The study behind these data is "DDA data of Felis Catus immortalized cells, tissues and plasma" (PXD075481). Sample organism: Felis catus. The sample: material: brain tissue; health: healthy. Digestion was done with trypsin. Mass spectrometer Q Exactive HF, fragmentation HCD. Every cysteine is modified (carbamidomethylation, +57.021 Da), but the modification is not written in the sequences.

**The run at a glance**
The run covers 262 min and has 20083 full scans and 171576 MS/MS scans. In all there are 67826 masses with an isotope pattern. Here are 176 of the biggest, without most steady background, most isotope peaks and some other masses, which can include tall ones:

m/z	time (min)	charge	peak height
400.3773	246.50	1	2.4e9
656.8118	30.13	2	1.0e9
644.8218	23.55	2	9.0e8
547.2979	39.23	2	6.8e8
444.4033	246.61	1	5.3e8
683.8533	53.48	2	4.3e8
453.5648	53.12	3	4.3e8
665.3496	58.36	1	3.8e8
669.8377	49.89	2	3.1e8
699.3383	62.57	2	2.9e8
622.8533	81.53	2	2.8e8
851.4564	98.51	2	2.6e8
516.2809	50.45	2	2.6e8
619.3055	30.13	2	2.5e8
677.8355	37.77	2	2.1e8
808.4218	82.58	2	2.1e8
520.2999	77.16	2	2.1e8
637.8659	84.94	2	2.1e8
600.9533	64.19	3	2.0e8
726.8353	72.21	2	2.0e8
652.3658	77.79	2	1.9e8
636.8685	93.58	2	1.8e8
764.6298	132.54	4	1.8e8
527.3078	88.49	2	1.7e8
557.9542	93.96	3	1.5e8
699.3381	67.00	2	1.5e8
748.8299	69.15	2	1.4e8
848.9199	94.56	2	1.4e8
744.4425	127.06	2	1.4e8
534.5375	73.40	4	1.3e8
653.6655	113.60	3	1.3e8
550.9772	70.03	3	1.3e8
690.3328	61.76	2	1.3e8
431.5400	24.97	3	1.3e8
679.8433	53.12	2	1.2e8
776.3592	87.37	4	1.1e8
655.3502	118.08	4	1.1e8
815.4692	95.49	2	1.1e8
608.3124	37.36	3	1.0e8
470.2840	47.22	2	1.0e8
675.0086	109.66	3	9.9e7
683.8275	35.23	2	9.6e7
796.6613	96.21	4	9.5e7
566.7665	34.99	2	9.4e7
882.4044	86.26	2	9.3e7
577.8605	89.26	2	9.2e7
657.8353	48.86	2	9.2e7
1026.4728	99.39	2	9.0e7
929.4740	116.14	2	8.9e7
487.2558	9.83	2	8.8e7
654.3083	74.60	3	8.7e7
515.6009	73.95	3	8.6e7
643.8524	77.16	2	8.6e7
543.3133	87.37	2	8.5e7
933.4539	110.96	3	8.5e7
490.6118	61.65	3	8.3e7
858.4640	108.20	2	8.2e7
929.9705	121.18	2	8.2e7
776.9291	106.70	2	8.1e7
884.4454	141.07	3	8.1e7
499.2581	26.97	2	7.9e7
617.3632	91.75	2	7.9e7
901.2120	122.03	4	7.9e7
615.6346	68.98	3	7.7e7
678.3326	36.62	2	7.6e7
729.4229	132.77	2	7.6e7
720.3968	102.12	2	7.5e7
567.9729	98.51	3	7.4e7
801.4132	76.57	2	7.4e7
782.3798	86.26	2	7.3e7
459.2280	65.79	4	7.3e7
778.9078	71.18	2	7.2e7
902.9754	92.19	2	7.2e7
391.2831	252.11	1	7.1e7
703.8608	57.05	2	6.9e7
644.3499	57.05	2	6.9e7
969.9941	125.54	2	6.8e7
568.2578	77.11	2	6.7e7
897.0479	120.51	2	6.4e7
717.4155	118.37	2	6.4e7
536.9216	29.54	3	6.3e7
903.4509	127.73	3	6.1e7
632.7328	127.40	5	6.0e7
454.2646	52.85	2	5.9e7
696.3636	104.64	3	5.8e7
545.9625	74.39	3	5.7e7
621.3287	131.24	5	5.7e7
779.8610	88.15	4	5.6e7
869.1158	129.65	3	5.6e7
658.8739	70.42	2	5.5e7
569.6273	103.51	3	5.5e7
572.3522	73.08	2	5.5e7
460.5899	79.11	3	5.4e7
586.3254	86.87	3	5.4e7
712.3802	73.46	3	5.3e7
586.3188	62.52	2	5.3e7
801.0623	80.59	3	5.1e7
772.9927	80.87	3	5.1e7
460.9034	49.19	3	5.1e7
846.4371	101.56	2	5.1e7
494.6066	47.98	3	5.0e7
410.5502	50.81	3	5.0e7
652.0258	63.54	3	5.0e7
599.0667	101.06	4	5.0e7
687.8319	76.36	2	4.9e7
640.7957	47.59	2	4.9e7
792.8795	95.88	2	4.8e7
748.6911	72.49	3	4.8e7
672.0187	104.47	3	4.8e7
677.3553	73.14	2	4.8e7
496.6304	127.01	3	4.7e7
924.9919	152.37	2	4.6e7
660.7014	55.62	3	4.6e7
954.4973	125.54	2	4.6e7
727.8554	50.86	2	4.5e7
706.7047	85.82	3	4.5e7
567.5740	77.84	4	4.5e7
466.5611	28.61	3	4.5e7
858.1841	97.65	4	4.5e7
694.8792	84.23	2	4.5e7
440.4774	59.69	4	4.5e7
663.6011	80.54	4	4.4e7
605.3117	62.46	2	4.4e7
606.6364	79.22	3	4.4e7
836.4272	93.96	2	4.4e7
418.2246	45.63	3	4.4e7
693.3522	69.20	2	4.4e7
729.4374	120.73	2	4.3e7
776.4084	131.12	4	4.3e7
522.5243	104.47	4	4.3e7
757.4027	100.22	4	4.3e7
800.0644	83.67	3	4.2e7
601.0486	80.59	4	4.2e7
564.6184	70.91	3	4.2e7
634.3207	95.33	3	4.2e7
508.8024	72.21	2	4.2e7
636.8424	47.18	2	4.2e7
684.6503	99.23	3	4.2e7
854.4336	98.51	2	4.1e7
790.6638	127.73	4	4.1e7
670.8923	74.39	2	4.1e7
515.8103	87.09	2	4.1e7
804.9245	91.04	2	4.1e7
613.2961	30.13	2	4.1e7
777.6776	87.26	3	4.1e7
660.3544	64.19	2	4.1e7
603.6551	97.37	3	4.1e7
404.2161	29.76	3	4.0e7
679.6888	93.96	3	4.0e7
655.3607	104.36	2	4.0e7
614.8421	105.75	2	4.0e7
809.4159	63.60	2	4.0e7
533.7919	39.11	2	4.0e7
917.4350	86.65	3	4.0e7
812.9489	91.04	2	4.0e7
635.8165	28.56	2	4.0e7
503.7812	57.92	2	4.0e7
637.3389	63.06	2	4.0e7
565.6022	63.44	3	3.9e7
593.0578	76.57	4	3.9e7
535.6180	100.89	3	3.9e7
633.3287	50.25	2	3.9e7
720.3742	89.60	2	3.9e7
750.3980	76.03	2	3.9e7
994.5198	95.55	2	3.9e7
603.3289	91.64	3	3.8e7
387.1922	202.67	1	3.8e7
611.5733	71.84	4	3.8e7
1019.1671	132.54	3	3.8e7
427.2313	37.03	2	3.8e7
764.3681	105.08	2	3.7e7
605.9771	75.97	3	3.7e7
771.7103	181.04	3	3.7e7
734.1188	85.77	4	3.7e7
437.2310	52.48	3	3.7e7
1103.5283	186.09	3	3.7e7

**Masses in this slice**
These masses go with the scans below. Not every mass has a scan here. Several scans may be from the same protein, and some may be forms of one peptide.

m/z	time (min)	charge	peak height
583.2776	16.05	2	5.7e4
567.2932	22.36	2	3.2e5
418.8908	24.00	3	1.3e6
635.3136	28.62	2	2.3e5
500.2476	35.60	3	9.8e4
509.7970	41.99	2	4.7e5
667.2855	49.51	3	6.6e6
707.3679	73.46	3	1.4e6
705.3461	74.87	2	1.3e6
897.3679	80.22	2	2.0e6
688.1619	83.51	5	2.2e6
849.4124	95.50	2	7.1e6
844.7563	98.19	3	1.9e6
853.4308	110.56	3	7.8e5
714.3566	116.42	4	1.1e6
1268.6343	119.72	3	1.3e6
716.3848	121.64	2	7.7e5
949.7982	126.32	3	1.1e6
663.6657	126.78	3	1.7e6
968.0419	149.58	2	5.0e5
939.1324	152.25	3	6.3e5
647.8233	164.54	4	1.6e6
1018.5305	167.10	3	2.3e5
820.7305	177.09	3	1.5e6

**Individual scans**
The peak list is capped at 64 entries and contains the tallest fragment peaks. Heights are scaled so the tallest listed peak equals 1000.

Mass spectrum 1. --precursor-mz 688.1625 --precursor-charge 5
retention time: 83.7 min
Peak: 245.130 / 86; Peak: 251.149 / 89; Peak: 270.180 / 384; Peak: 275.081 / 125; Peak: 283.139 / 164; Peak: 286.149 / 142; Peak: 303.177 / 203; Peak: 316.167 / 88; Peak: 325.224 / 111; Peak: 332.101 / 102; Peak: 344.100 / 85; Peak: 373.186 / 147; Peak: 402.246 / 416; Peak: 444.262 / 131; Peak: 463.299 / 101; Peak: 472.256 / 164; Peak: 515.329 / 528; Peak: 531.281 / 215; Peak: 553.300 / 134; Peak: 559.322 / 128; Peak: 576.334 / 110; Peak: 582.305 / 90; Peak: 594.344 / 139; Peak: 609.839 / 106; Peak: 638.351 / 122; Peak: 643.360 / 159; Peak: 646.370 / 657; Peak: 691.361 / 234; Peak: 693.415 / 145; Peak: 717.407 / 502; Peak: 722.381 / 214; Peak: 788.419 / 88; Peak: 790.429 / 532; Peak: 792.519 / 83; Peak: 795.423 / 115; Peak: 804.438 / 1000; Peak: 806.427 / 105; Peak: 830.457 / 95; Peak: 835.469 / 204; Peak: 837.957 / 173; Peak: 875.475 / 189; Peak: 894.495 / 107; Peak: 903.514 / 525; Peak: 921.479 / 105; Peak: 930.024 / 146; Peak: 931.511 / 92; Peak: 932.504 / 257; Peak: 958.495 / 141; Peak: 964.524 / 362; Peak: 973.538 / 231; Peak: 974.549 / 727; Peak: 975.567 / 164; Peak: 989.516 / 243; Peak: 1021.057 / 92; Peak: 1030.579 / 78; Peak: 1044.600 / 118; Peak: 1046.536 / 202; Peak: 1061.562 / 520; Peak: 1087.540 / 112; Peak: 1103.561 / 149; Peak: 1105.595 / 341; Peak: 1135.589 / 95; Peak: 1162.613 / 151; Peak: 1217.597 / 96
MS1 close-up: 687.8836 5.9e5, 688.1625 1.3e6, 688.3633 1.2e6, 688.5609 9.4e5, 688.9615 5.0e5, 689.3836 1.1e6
Assigned peaks: 303.177 y2 +QR | 402.246 y3 +V | 515.329 y4 +L | 646.370 y5 +M | 717.407 y6 +A | 804.438 y7 +S | 875.475 y8 +A | 932.504 y9 +G | 989.516 y10 +G | 1046.536 y11 +G | 1103.561 y12 +G | 1217.597 y13 +N | 463.299 b4 | 594.344 b5 +M | 693.415 b6 +V | 830.457 b7 +H | 931.511 b8 +T | 1044.600 b9 +L | 837.957 b15²⁺ | 894.495 b16²⁺ +L | 930.024 b17²⁺ +A | 973.538 b18²⁺ +S | 286.149 y2-NH3 | 576.334 b5-H2O | 964.524 b18-H2O²⁺ | 1021.057 b19-H2O²⁺ | 245.130 int(ML) | 251.149 int(IH) | 275.081 int(CN) | 283.139 int(PGQ) | 316.167 int(AML) | 332.101 int(CNG) | 472.256 int(MLVQ)
Putative peptide: IVIHMVHTLKPGQYGLASICNGGGGASAMLVQR as its M+1 isotope
Confidence: 90%
Other possibilities: IVIHMVHTLKPGQYGLASICN(+0.98)GGGGASAMLVQR (10%)
Source protein: Acetyl-CoA acetyltransferase, mitochondrial (ACAT1, A0ABI7XE45)

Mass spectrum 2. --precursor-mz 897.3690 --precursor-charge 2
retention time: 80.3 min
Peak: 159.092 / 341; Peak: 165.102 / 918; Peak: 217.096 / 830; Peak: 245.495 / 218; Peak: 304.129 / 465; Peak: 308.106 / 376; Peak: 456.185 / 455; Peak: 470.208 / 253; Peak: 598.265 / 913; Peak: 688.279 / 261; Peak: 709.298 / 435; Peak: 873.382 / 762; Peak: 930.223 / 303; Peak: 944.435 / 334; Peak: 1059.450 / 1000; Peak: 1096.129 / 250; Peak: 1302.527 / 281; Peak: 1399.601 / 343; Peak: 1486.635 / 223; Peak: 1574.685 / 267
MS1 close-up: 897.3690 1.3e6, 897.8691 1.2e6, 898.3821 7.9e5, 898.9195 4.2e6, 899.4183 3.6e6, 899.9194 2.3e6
Assigned peaks: 470.208 y3 +CYK | 598.265 y5 +GA | 873.382 y7 +FQ | 944.435 y8 +A | 1059.450 y9 +D | 1399.601 y12 +PGW | 1486.635 y13 +S | 308.106 b2 +FC | 709.298 y6-NH3 | 456.185 int(PGWD) | 159.092 imm. W
Putative peptide: FCSPGWDAFQGACYK
Confidence: 99%
Source protein: Brevican core protein (BCAN, A0ABI7WQN2)

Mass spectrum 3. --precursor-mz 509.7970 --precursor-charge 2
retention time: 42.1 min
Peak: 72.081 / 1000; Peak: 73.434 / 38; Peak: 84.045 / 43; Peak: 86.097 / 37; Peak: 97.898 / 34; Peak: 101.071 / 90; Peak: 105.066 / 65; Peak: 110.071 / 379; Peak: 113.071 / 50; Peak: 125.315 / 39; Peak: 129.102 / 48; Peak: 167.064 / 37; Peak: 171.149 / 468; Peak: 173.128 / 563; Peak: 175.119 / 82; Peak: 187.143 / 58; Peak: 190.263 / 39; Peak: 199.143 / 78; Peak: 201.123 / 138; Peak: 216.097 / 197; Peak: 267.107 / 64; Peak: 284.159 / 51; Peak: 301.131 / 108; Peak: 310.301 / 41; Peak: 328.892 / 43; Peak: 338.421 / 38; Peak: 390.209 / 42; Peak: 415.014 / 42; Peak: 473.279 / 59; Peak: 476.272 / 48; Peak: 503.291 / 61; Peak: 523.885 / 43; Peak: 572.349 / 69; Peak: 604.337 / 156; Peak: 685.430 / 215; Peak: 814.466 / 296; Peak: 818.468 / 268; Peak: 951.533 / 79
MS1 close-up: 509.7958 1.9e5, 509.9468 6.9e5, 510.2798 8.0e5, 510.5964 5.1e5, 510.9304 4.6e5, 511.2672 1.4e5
Assigned peaks: 175.119 y1 +R | 390.209 y4 +SGA | 503.291 y5 +I | 604.337 y6 +T | 818.468 y8 +TL | 201.123 b2 +TV | 284.159 b3-H2O | 173.128 a2 | 216.097 int(SGA) | 72.081 imm. V | 86.097 imm. L/I
Putative peptide: TVTLTISGAR
Confidence: 99%
Source protein: a variant or close relative of Ig lambda variable (A0A291NH87)
Further peaks fit a co-eluting peptide: VVSQYHELVVQAR, charge 3, m/z 509.95; its peaks: 199.143 b2 | 473.279 y4 | 572.349 y5 | 685.430 y6 | 951.533 y8

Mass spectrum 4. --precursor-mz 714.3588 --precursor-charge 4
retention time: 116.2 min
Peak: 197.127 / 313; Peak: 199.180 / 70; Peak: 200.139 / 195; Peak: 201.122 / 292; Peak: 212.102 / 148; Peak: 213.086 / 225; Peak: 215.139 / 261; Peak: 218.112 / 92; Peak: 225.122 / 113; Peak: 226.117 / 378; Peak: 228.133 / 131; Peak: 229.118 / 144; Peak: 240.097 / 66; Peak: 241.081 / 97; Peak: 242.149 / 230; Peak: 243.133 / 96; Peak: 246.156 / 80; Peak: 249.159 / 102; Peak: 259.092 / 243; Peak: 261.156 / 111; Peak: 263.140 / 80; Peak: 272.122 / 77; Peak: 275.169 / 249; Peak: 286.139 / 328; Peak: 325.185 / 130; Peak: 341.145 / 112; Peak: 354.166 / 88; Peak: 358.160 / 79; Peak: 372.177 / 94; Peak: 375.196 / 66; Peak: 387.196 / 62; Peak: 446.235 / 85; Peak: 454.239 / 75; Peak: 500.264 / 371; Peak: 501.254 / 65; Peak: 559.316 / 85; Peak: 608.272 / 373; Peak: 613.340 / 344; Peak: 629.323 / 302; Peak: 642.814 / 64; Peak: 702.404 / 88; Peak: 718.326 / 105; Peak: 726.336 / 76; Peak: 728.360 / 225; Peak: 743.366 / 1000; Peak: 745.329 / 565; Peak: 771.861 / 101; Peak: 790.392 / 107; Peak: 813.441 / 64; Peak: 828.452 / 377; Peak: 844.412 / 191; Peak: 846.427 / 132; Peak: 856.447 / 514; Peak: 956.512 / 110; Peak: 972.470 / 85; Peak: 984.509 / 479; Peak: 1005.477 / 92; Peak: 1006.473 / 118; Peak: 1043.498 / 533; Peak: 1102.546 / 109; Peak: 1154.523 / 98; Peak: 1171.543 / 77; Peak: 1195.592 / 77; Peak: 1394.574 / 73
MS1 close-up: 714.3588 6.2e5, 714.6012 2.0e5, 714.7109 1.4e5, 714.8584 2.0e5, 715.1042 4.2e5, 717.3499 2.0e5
Assigned peaks: 275.169 y3 +GAK | 608.272 y6 +SMD | 745.329 y7 +H | 844.412 y8 +V | 972.470 y9 +Q | 1043.498 y10 +A | 1171.543 y11 +Q | 642.814 y12²⁺ +L | 771.861 y14²⁺ +EE | 387.196 b3 +TRE | 629.323 b5 +LE | 743.366 b6 +N | 856.447 b7 +L | 984.509 b8 +Q | 200.139 y2-H2O | 201.122 y2-NH3 | 1154.523 y11-NH3 | 726.336 b6-NH3 | 1195.592 b10-H2O | 828.452 a7 | 956.512 a8 | 215.139 int(EL-CO) | 225.122 int(EL-H2O) | 228.133 int(NL) | 229.118 int(VE) | 241.081 int(EE-H2O) | 242.149 int(LQ) | 243.133 int(EL) | 259.092 int(EE) | 354.166 int(ELE-H2O) | 358.160 int(VEE) | 372.177 int(ELE)
Putative peptide: TRELENLQQTVEELQAQVHSMDGAK
Confidence: 99%
Source protein: GRIP1 associated protein 1 (GRIPAP1, A0ABI7W379)

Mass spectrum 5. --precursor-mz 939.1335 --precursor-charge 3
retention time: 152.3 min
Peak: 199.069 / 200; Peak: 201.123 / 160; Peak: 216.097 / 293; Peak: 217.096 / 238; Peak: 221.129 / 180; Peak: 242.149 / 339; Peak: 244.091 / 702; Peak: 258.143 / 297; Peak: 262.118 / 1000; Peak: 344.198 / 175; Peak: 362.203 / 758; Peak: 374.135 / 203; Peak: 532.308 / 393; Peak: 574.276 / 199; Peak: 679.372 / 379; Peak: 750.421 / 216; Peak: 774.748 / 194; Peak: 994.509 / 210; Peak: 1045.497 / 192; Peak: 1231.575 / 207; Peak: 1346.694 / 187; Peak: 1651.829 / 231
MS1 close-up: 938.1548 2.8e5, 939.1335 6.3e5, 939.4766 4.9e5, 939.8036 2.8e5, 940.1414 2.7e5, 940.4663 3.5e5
Assigned peaks: 362.203 y3 +SQK | 532.308 y5 +GL | 679.372 y6 +F | 750.421 y7 +A | 1346.694 y12 | 1651.829 y15 +GTF | 262.118 b2 +FN | 258.143 y2-NH3 | 344.198 y3-H2O | 374.135 b3-NH3 | 201.123 int(LS) | 216.097 int(SQ) | 242.149 int(QL) | 244.091 int(NE)
Putative peptide: FNENITFGQLGTFTHNMLAFGLSQK
Confidence: 90%
Source protein: SBF1/SBF2 domain-containing protein (KIAA0513, A0ABI7WIA7)

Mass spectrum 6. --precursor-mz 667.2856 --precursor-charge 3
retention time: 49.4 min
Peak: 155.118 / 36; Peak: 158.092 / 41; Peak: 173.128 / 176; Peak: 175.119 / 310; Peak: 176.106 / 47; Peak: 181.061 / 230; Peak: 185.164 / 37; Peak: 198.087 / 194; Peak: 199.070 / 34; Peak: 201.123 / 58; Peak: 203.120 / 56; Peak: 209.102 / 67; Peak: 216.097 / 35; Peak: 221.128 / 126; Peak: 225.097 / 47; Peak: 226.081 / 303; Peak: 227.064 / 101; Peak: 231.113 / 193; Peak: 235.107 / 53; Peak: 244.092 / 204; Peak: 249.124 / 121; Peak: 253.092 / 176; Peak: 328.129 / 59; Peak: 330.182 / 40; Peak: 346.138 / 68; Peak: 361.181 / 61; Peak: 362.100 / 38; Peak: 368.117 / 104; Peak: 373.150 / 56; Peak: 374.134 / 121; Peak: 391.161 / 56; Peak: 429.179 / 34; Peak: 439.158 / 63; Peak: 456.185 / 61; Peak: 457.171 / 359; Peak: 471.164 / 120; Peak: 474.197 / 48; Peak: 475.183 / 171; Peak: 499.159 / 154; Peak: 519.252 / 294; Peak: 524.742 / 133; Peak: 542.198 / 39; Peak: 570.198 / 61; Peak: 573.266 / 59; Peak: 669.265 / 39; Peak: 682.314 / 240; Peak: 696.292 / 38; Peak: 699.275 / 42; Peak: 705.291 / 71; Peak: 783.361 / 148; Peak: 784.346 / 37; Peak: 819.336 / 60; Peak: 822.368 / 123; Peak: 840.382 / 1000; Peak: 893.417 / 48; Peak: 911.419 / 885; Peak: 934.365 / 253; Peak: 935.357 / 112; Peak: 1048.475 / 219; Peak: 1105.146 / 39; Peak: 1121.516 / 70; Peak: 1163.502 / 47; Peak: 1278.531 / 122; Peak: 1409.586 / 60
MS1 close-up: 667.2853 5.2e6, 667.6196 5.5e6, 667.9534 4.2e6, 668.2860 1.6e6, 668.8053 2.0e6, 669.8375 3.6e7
Assigned peaks: 175.119 y1 +R | 361.181 y3 +GE | 519.252 y5 +GT | 682.314 y6 +Y | 783.361 y7 +T | 840.382 y8 +G | 911.419 y9 +A | 1048.475 y10 +H | 524.742 y10²⁺ | 1163.502 y11 +D | 1278.531 y12 +D | 705.291 y13²⁺ +M | 244.092 b2 +QD | 391.161 b3 +F | 158.092 y1-NH3 | 822.368 y8-H2O | 893.417 y9-H2O | 226.081 b2-H2O | 227.064 b2-NH3 | 373.150 b3-H2O | 374.134 b3-NH3 | 474.197 b4-H2O | 475.183 b4-NH3 | 573.266 b5-H2O | 819.336 b7-H2O | 934.365 b8-H2O | 216.097 a2 | 173.128 int(TV-CO) | 201.123 int(TV) | 209.102 int(HA) | 221.128 int(FT-CO) | 225.097 int(DH-CO) | 231.113 int(FT-H2O) | 249.124 int(FT) | 253.092 int(DH) | 362.100 int(MDD) | 368.117 int(DDH) | 439.158 int(DDHA) | 499.159 int(MDDH)
Putative peptide: QDFTVMDDHAGTYGTGER
Confidence: 99%
Source protein: Microtubule-associated protein (MAPT, A0ABI7XG37)

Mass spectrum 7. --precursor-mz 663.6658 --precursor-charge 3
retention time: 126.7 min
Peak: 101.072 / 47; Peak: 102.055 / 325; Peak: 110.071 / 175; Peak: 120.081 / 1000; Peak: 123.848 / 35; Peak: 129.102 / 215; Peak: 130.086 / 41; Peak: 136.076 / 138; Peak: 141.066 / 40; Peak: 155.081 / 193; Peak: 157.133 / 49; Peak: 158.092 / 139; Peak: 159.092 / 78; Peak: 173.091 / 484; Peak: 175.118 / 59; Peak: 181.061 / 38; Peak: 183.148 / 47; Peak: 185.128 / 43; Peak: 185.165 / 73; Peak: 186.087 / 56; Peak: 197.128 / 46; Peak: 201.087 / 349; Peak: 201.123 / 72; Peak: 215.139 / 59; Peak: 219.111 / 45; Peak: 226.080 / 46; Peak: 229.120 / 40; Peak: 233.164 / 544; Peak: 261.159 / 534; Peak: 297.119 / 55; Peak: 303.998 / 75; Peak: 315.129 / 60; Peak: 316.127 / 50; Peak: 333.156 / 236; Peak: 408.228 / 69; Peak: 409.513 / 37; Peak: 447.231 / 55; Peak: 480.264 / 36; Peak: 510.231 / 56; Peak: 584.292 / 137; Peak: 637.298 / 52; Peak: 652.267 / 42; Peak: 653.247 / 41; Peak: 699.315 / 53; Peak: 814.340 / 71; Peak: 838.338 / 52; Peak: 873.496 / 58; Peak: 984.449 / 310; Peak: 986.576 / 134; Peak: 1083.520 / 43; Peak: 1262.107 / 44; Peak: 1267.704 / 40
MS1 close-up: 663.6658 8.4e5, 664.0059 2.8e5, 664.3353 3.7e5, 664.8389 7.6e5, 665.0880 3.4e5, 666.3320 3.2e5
Assigned peaks: 447.231 y3 +NWK | 584.292 y4 +H | 699.315 y5 +D | 814.340 y6 +D | 984.449 y8 +GL | 1083.520 y9 +V | 201.087 b2 +AE | 315.129 b3 +N | 129.102 y1-H2O | 130.086 y1-NH3 | 297.119 b3-H2O | 173.091 a2 | 158.092 int(NA-CO) | 186.087 int(NA) | 201.123 int(LD-CO) | 219.111 int(AF) | 229.120 int(LD) | 233.164 int(FL-CO) | 261.159 int(FL) | 333.156 int(NAF) | 408.228 int(FLF) | 102.055 imm. E | 110.071 imm. H | 120.081 imm. F | 159.092 imm. W
Putative peptide: AENAFLFLVGLDDHNWK
Confidence: 99%
Source protein: Acyl-CoA thioesterase 2 (LOC101092274, A0ABI8A1C5)

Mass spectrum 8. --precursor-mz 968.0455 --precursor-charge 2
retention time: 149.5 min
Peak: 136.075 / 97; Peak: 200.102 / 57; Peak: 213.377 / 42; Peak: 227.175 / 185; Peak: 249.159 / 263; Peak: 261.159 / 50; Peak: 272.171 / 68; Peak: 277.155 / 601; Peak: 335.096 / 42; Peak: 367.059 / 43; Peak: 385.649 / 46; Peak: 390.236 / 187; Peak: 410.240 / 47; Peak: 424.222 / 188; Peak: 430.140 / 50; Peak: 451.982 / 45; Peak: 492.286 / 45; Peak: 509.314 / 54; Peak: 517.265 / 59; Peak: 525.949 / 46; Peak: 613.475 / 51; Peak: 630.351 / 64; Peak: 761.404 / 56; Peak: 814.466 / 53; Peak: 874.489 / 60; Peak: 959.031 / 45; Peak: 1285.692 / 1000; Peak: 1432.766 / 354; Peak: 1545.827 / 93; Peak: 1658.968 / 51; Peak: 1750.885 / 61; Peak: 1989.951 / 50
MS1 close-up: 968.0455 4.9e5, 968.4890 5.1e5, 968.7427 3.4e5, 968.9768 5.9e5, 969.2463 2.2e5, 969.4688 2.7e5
Assigned peaks: 272.171 y2 +PR | 517.265 y5 +SAS | 630.351 y6 +L | 761.404 y7 +M | 874.489 y8 +L | 1285.692 y12 | 1432.766 y13 +F | 1545.827 y14 +L | 277.155 b2 +YL | 390.236 b3 +L | 249.159 a2 | 959.031 precursor-H2O²⁺ | 227.175 int(LL) | 261.159 int(LF) | 136.075 imm. Y
Putative peptide: YLLLFPNSLLMLSASPR
Confidence: 99%
Source protein: Rho guanine nucleotide exchange factor 7 (ARHGEF7, A0ABI7WKF2)

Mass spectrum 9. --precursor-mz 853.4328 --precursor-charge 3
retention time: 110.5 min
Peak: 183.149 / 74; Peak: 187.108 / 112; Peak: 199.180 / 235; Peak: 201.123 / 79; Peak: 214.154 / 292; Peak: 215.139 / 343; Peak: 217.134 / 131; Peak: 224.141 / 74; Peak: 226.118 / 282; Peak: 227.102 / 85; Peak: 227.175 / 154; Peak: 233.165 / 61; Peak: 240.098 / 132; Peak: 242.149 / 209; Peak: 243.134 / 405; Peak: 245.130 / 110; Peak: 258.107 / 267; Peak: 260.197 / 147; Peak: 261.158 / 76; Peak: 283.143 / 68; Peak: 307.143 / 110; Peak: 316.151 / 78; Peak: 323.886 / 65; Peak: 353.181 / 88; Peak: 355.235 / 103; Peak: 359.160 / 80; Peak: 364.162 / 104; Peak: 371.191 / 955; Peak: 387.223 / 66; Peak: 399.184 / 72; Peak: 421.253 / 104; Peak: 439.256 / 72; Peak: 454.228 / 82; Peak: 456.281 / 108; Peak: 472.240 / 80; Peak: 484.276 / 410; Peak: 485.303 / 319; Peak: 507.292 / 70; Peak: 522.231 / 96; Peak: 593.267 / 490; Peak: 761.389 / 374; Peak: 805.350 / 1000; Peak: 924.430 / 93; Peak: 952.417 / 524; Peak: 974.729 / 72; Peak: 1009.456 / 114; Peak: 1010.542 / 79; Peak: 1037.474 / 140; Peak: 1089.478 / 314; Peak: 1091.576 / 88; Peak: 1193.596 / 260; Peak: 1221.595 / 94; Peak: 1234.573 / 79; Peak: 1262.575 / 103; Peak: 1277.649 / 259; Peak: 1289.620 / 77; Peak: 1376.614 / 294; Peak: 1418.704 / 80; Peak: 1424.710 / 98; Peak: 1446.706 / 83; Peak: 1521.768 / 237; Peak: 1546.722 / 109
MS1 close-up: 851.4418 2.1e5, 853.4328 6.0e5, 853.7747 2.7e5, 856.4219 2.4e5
Assigned peaks: 307.143 y2 +CK | 364.162 y3 +G | 522.231 y5 +GT | 593.267 y6 +A | 805.350 y8 +PD | 952.417 y9 +F | 1089.478 y10 +H | 1376.614 y13 +SSL | 1546.722 y15 +GI | 924.430 y18²⁺ +SDV | 243.134 b2 +LE | 371.191 b3 +Q | 484.276 b4 +L | 353.181 b3-H2O | 215.139 a2 | 456.281 a4 | 199.180 int(LI-CO) | 201.123 int(LS) | 214.154 int(QL-CO) | 217.134 int(FP-CO) | 227.175 int(LI) | 240.098 int(EQ-H2O) | 242.149 int(QL) | 245.130 int(FP) | 258.107 int(EQ) | 316.151 int(LSD) | 355.235 int(QLI)
Putative peptide: LEQLILSDVGISSLHFPDAGTGCK as its M+1 isotope
Confidence: 99%
Source protein: Tubulin-specific chaperone E (TBCE, A0ABI7Z2Y4)

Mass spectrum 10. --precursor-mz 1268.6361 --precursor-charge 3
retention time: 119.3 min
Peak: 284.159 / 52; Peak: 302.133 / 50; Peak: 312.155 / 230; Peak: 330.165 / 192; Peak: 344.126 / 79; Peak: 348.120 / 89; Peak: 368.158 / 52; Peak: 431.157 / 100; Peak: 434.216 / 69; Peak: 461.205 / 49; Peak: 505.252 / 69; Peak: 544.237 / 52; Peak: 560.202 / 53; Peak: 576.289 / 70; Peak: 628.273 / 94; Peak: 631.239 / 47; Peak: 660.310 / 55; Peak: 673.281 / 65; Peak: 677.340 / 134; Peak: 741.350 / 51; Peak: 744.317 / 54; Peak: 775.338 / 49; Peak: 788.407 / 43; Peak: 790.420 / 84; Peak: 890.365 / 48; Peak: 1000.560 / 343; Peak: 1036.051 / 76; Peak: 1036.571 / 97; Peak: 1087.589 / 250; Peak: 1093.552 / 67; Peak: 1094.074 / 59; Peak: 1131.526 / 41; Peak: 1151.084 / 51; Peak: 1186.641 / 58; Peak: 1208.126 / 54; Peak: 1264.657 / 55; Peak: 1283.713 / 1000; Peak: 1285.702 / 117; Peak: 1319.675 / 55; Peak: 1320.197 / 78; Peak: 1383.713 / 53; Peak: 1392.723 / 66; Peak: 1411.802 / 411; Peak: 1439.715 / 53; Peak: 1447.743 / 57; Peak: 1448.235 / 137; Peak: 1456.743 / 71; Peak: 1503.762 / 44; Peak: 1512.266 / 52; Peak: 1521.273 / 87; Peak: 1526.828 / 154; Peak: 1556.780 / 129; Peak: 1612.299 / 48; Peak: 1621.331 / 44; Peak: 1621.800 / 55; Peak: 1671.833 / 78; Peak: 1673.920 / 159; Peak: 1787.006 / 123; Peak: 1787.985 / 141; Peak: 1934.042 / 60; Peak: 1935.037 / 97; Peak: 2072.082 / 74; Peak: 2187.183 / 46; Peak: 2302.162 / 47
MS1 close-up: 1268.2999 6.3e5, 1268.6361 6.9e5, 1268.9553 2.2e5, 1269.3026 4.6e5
Assigned peaks: nothing assigned
Putative peptide: unassigned

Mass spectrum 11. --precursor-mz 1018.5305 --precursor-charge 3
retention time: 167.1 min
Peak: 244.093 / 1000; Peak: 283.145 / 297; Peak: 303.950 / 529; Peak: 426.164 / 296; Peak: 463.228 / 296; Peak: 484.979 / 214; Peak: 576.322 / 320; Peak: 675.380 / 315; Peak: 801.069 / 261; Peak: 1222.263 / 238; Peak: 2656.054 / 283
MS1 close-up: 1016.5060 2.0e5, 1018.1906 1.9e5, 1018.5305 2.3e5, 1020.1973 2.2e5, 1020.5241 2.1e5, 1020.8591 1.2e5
Assigned peaks: 463.228 y4 | 576.322 y5 +L | 675.380 y6 +V | 244.093 b3 +DAG
Putative peptide: DAGLKKEDITMWEVNEAFSLVVLANMK as its M+2 isotope
Confidence: 55%
Other possibilities: DAGLKKEDITMWEVN(+0.98)EAFSLVVLANMK as its M+1 isotope (5%)
Source protein: Acetyl-CoA acetyltransferase, mitochondrial (ACAT1, A0ABI7XE45), if the peptide is right

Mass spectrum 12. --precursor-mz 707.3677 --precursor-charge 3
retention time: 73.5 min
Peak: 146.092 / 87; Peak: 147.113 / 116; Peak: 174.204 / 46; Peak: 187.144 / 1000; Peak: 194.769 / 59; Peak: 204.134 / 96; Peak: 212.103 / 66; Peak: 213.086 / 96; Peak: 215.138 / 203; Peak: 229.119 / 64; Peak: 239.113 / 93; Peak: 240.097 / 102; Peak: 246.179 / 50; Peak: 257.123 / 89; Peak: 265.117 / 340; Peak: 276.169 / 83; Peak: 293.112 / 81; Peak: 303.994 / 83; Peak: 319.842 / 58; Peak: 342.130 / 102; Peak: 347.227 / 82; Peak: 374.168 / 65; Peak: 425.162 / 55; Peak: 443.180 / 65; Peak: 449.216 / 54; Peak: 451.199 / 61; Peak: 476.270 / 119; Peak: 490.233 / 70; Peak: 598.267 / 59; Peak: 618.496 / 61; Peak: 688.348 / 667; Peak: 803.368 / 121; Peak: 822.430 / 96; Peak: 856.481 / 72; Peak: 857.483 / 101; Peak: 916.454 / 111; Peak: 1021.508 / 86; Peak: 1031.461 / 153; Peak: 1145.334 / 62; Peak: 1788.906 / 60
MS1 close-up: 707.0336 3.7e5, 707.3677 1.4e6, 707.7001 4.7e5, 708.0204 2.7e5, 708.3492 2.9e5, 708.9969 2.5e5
Assigned peaks: 147.113 y1 +K | 246.179 y2 +V | 347.227 y3 +T | 476.270 y4 +E | 688.348 y6 +PD | 803.368 y7 +D | 916.454 y8 +I | 215.138 b2 +TL | 187.144 a2 | 213.086 int(DP) | 229.119 int(ID) | 257.123 int(QQ) | 276.169 int(FK) | 342.130 int(PDE)
Putative peptide: TLQQQTFKIDIDPDETVK as its M+1 isotope
Confidence: 80%
Source protein: UV excision repair protein RAD23 (RAD23B, A0ABI7WU66), if the peptide is right

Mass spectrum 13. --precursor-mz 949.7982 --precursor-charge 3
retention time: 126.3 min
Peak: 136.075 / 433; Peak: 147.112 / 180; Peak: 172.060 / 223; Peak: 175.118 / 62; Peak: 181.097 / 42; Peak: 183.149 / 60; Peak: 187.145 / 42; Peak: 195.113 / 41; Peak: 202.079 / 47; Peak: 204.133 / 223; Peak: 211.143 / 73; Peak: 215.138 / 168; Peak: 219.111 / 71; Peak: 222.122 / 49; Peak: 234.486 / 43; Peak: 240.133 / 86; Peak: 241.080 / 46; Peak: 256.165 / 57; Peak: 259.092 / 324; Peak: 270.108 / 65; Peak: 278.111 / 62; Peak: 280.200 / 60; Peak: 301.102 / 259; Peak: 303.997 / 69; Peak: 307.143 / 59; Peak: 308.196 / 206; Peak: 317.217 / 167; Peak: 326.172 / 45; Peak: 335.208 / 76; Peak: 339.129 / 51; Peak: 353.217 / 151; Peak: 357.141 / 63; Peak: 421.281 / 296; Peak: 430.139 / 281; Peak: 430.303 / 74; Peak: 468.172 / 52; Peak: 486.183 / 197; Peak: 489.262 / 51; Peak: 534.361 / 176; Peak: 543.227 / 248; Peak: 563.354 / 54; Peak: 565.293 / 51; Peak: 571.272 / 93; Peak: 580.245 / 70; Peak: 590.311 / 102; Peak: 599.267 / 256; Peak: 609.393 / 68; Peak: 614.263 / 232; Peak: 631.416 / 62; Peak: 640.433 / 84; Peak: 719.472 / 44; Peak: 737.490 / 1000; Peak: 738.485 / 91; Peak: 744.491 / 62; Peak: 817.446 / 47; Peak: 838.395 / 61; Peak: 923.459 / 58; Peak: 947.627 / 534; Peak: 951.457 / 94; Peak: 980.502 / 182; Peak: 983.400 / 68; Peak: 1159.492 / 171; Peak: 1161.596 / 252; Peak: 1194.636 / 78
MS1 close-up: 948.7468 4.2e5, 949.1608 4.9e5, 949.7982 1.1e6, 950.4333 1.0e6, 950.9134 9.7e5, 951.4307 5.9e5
Assigned peaks: 147.112 y1 +K | 489.262 y4 +QDV | 590.311 y5 +T | 817.446 y7 +NL | 980.502 y8 +Y | 1194.636 y10 +TL | 278.111 b3 +GYG | 1159.492 b12 | 580.245 b12²⁺ | 136.075 imm. Y
Putative peptide: GYGLCHGTAGNAYAFLTLYNLTQDVK
Confidence: 90%
Source protein: Glutathione S-transferase LANCL1 (LANCL1, A0ABI7Z5W9)

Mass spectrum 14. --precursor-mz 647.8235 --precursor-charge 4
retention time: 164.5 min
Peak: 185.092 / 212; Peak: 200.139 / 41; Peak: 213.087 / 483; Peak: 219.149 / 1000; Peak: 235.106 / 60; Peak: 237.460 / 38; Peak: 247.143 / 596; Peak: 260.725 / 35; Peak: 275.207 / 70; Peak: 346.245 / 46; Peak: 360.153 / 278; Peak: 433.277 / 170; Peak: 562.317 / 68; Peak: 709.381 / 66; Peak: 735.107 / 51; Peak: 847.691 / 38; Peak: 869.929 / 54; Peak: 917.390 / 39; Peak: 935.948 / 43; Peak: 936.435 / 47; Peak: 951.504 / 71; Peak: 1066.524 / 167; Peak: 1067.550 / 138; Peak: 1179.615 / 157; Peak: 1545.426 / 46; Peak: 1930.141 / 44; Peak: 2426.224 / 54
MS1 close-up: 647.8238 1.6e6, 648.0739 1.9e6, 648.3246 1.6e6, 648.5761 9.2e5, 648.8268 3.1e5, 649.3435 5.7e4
Assigned peaks: 275.207 y2 +KK | 346.245 y3 +A | 433.277 y4 +S | 562.317 y5 +E | 709.381 y6 +F | 951.504 y8 +EL | 1066.524 y9 +D | 1179.615 y10 +I | 869.929 y15²⁺ | 247.143 b2 +FV | 219.149 a2 | 185.092 int(PD-CO) | 200.139 int(AK) | 213.087 int(PD) | 235.106 int(SF) | 360.153 int(PDF)
Putative peptide: FVIPDFMSFTSHIDELFESAKK
Confidence: 90%
Source protein: glutaminase (GLS, A0ABI7ZHV7)

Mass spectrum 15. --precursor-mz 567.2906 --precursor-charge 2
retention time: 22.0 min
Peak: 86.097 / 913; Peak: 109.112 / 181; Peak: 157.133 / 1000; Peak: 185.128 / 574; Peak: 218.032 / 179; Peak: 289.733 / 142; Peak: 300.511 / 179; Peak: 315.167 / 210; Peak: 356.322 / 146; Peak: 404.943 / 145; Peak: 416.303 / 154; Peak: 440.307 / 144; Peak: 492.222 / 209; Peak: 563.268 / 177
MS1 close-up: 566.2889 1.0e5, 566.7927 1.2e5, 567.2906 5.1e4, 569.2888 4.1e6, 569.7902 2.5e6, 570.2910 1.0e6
Assigned peaks: 492.222 y4 | 563.268 y5 +A | 185.128 b2 +LA | 157.133 a2 | 86.097 imm. L/I
Putative peptide: LAKEEAEESK
Confidence: 90%
Source protein: Ras homolog family member Q (RHOQ, A0ABI7X400)

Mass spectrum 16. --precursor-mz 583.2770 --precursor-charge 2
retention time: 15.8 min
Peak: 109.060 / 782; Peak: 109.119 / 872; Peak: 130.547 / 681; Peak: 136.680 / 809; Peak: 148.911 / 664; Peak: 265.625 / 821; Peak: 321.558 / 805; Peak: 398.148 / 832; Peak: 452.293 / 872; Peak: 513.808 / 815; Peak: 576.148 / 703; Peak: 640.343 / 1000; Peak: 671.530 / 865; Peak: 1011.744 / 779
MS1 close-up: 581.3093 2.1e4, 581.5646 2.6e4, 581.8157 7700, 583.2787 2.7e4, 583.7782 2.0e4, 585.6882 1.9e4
Assigned peaks: 640.343 y6
Putative peptide: SPPEDPAEAPR
Confidence: 60%
Source protein: Brevican core protein (BCAN, A0ABI7WQN2), if the peptide is right

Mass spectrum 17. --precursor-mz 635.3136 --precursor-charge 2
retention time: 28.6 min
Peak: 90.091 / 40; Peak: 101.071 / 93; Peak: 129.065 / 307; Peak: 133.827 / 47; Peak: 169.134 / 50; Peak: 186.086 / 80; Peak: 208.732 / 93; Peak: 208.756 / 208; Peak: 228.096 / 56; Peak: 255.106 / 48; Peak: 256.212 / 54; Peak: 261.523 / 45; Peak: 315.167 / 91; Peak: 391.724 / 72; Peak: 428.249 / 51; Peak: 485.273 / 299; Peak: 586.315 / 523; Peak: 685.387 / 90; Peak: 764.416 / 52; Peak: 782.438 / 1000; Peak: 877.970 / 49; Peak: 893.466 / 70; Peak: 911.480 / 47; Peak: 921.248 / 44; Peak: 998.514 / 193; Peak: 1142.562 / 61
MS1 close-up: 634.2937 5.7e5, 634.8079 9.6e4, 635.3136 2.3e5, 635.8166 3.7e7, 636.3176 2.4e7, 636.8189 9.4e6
Assigned peaks: 685.387 y6 | 782.438 y7 +P | 391.724 y7²⁺ | 911.480 y8 +E | 998.514 y9 +S | 893.466 y8-H2O
Putative peptide: (+42.01)-TAGSEPGWGPLR
Confidence: 90%
Source protein: Glucosamine 6-phosphate N-acetyltransferase (GNPNAT1, A0ABI7WRL9)

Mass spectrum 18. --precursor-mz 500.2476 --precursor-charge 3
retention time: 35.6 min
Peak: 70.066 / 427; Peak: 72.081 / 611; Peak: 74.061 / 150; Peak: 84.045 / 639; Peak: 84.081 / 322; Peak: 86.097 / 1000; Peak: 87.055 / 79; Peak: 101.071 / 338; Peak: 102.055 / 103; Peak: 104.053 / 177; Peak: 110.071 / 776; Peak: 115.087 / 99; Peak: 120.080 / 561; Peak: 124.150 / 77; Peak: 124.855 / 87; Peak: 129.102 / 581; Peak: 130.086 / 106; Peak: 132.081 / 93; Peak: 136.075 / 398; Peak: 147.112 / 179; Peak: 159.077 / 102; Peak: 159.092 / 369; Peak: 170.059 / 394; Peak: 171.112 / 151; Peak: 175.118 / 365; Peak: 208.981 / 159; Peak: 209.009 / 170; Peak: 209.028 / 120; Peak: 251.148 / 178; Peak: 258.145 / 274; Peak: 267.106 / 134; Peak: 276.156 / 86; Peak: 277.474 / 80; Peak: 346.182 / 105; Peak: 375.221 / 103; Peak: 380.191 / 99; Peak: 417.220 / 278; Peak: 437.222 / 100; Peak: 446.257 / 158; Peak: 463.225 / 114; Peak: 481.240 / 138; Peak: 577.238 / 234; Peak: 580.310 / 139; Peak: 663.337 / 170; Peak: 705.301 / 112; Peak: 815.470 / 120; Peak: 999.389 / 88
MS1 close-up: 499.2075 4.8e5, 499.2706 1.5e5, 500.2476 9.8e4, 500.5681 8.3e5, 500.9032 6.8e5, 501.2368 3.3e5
Assigned peaks: 175.118 y1 +R | 346.182 y3 +GN | 417.220 y4 +A | 705.301 y6 +QC | 267.106 b2 +HE | 380.191 b3 +I | 481.240 b4 +T | 580.310 b5 +V | 463.225 b4-H2O | 663.337 b6-H2O | 72.081 imm. V | 74.061 imm. T | 84.045 imm. E-H2O | 86.097 imm. L/I | 87.055 imm. N | 101.071 imm. Q | 102.055 imm. E | 110.071 imm. H
Putative peptide: HEITVTLQCAGNR
Confidence: 99%
Source protein: sulfite oxidase (SUOX, A0ABI7ZJ66)

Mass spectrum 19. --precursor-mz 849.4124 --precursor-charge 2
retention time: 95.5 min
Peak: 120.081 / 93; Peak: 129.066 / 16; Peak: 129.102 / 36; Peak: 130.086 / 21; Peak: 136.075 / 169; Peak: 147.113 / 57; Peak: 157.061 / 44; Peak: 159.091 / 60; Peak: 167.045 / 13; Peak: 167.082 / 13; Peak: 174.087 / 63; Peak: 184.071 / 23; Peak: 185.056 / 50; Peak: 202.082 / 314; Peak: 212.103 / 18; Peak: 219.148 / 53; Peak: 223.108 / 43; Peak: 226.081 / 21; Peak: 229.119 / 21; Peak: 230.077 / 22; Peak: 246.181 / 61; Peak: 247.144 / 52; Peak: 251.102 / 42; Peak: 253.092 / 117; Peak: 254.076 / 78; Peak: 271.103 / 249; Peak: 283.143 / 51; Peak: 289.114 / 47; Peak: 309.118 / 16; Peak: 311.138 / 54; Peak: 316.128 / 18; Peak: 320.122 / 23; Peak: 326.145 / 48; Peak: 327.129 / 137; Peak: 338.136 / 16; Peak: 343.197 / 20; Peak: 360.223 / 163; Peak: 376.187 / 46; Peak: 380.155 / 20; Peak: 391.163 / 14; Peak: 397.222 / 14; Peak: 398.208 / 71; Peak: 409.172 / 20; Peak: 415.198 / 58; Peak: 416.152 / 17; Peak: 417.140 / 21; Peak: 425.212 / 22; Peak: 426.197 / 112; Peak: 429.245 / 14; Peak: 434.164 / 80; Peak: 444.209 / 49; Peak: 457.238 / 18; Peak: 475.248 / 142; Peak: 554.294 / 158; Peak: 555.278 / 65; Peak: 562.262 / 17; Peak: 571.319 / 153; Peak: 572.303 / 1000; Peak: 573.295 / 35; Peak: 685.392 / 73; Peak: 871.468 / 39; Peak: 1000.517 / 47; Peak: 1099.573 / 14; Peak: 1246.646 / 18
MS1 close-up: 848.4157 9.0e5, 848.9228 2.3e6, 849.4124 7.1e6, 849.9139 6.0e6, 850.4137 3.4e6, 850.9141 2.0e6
Assigned peaks: nothing assigned
Putative peptide: no confident match

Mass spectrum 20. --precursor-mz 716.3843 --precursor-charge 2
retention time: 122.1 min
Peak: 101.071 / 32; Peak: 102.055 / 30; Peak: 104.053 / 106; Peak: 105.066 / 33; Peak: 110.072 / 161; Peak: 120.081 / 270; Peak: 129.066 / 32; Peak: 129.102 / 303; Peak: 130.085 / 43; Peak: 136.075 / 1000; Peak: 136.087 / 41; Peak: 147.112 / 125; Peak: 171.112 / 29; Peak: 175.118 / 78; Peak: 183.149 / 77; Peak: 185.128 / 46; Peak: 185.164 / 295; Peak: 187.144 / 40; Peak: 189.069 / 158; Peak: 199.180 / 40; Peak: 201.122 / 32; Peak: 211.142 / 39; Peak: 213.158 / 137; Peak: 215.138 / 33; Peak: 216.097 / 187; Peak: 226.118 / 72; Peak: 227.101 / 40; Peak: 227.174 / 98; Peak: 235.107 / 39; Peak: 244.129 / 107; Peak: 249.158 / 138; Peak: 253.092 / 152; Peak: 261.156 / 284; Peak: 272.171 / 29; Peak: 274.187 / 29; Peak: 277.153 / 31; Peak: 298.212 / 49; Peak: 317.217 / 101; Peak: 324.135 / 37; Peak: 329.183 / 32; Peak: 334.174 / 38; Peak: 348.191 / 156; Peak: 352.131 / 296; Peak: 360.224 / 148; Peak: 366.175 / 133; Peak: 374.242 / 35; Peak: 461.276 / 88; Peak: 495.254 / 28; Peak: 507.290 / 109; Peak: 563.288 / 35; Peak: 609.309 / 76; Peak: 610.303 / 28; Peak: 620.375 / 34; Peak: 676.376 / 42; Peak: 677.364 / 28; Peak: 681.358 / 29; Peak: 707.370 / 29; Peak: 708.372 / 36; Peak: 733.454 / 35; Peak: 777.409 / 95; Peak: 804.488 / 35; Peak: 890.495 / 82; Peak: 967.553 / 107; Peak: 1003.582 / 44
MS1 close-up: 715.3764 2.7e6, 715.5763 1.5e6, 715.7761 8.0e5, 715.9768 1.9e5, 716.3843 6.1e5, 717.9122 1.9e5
Assigned peaks: 147.112 y1 +K | 261.156 y2 +N | 360.224 y3 +V | 507.290 y4 +F | 620.375 y5 +L | 733.454 y6 +L | 804.488 y7 +A | 967.553 y8 +Y | 189.069 b2 +MG | 352.131 b3 +Y | 129.102 y1-H2O | 130.085 y1-NH3 | 244.129 y2-NH3 | 324.135 a3 | 707.370 precursor-H2O²⁺ | 185.128 int(AL) | 199.180 int(LL-CO) | 227.174 int(LL) | 235.107 int(YA) | 249.158 int(YI-CO) | 277.153 int(YI) | 298.212 int(ALL) | 334.174 int(GYI) | 348.191 int(IYA) | 374.242 int(LLF) | 461.276 int(IYAL) | 104.053 imm. M | 120.081 imm. F | 136.075 imm. Y
Putative peptide: MGYIYALLFVNK
Confidence: 99%
Source protein: Glutathione S-transferase LANCL1 (LANCL1, A0ABI7Z5W9)

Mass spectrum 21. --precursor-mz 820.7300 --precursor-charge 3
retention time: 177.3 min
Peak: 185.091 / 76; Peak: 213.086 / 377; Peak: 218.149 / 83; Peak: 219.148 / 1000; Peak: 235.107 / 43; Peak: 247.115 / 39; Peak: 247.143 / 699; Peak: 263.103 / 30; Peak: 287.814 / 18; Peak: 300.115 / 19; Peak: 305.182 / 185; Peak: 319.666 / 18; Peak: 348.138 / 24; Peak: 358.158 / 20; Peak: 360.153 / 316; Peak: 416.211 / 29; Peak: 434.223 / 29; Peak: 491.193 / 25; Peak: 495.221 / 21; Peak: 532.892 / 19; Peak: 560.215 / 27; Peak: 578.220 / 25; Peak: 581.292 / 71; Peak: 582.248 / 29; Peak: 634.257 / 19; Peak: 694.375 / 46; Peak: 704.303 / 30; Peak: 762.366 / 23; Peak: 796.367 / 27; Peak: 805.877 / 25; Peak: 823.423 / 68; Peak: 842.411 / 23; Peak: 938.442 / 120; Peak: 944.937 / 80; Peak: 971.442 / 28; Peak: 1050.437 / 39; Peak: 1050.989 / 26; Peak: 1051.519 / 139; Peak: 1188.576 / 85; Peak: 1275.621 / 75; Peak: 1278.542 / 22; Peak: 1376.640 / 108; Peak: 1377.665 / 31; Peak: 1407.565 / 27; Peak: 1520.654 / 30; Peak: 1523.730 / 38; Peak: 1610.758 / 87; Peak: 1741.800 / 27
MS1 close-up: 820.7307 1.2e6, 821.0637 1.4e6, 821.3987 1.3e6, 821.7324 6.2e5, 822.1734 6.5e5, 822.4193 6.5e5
Relative to scan 14, the neutral mass is about 128.10 Da lighter. Shared peaks include that scan's b2. Shifted by that mass: scan 14's y3 to 218.149 (y2 here), y4 to 305.182 (y3 here), y5 to 434.223 (y4 here), y6 to 581.292 (y5 here), y8 to 823.423 (y7 here).
Assigned peaks: 218.149 y2 +AK | 305.182 y3 +S | 434.223 y4 +E | 581.292 y5 +F | 694.375 y6 +L | 823.423 y7 +E | 938.442 y8 +D | 1051.519 y9 +I | 1188.576 y10 +H | 1275.621 y11 +S | 1523.730 y13 +FT | 762.366 y13²⁺ | 1610.758 y14 +S | 805.877 y14²⁺ | 1741.800 y15 +M | 944.937 y16²⁺ +F | 1050.989 y18²⁺ +PD | 247.143 b2 +FV | 416.211 y4-H2O | 219.148 a2 | 185.091 int(PD-CO) | 213.086 int(PD) | 235.107 int(SF) | 263.103 int(DF) | 358.158 int(IDE) | 360.153 int(PDF) | 491.193 int(PDFM) | 495.221 int(HIDE)
Putative peptide: FVIPDFMSFTSHIDELFESAK
Confidence: 99%
Source protein: glutaminase (GLS, A0ABI7ZHV7)

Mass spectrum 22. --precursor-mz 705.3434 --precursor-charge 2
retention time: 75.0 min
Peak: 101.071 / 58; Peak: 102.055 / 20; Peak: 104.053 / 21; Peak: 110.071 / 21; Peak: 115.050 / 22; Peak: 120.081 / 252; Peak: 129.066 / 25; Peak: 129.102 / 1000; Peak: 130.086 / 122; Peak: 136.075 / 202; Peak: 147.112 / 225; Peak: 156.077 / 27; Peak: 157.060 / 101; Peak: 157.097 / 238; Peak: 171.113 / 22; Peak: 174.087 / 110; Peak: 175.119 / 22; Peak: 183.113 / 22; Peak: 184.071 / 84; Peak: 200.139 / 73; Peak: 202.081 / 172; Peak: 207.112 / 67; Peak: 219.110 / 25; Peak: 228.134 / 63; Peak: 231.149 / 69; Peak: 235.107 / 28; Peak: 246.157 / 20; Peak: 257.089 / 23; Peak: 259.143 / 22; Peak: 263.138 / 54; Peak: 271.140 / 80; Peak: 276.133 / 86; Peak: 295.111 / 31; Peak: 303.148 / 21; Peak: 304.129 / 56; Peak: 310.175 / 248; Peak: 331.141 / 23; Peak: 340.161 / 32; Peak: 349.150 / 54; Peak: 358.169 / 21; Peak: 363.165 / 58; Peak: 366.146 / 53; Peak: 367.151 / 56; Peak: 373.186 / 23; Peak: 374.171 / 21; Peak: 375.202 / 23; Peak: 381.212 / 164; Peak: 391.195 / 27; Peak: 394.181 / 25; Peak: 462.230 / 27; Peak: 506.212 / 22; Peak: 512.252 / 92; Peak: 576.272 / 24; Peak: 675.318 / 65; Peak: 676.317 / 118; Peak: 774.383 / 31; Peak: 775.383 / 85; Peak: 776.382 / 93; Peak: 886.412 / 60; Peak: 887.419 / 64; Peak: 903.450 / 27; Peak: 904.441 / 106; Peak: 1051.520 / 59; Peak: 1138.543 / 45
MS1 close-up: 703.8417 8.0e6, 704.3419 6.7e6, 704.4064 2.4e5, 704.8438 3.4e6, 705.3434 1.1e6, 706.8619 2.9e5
Assigned peaks: 147.112 y1 +K | 310.175 y2 +Y | 381.212 y3 +A | 512.252 y4 +M | 675.318 y5 +Y | 774.383 y6 +V | 157.097 b2 +GV | 271.140 b3 +N | 358.169 b4 +S | 130.086 y1-NH3 | 340.161 b4-H2O | 129.102 a2 | 174.087 int(NS-CO) | 184.071 int(NS-H2O) | 202.081 int(NS) | 207.112 int(SF-CO) | 235.107 int(SF) | 263.138 int(VY) | 295.111 int(YM) | 331.141 int(NSF-H2O) | 349.150 int(NSF) | 366.146 int(SFM) | 394.181 int(MVY) | 104.053 imm. M | 120.081 imm. F | 136.075 imm. Y
Putative peptide: GVNSFMVYMAYK
Confidence: 90%
Source protein: Amidohydrolase-related domain-containing protein (DPYSL3, A0ABI7Z0G8)

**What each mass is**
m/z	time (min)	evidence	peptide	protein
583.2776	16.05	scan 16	SPPEDPAEAPR (uncertain)	BCAN, if the peptide is right
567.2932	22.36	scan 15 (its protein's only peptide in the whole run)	LAKEEAEESK	RHOQ (rests on one peptide)
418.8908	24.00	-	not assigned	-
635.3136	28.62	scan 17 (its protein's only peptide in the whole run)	(+42.01)-TAGSEPGWGPLR	GNPNAT1 (rests on one peptide)
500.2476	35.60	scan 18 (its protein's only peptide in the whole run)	HEITVTLQCAGNR	SUOX (rests on one peptide)
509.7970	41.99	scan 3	TVTLTISGAR	a variant or close relative of Ig lambda variable (A0A291NH87)
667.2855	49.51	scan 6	QDFTVMDDHAGTYGTGER	MAPT
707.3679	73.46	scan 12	TLQQQTFKIDIDPDETVK as its M+1 isotope (uncertain)	RAD23B, if the peptide is right
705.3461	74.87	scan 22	GVNSFMVYMAYK	DPYSL3
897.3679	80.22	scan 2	FCSPGWDAFQGACYK	BCAN
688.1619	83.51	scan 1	IVIHMVHTLKPGQYGLASICNGGGGASAMLVQR as its M+1 isotope	ACAT1
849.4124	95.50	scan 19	not assigned	-
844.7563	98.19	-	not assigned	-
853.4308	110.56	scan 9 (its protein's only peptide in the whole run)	LEQLILSDVGISSLHFPDAGTGCK as its M+1 isotope	TBCE (rests on one peptide)
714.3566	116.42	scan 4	TRELENLQQTVEELQAQVHSMDGAK	GRIPAP1
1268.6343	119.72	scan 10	not assigned	-
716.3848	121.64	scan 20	MGYIYALLFVNK	LANCL1
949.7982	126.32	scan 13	GYGLCHGTAGNAYAFLTLYNLTQDVK	LANCL1
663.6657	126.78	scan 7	AENAFLFLVGLDDHNWK	Acyl-CoA thioesterase 2 (A0ABI8A1C5)
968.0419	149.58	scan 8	YLLLFPNSLLMLSASPR	ARHGEF7
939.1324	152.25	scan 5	FNENITFGQLGTFTHNMLAFGLSQK	SBF1/SBF2 domain-containing protein (A0ABI7WIA7)
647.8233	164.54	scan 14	FVIPDFMSFTSHIDELFESAKK	GLS
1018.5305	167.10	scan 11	DAGLKKEDITMWEVNEAFSLVVLANMK as its M+2 isotope (uncertain)	ACAT1, if the peptide is right
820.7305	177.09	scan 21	FVIPDFMSFTSHIDELFESAK	GLS

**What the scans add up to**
- Scans 13 and 20: 2 peptides of Glutathione S-transferase LANCL1 (LANCL1, A0ABI7Z5W9). These scans cover residues 165-176 and 327-352 of its 408 residues.
- Scans 14 and 21: 2 peptides of glutaminase (GLS, A0ABI7ZHV7). These scans cover residues 222-243 of its 672 residues.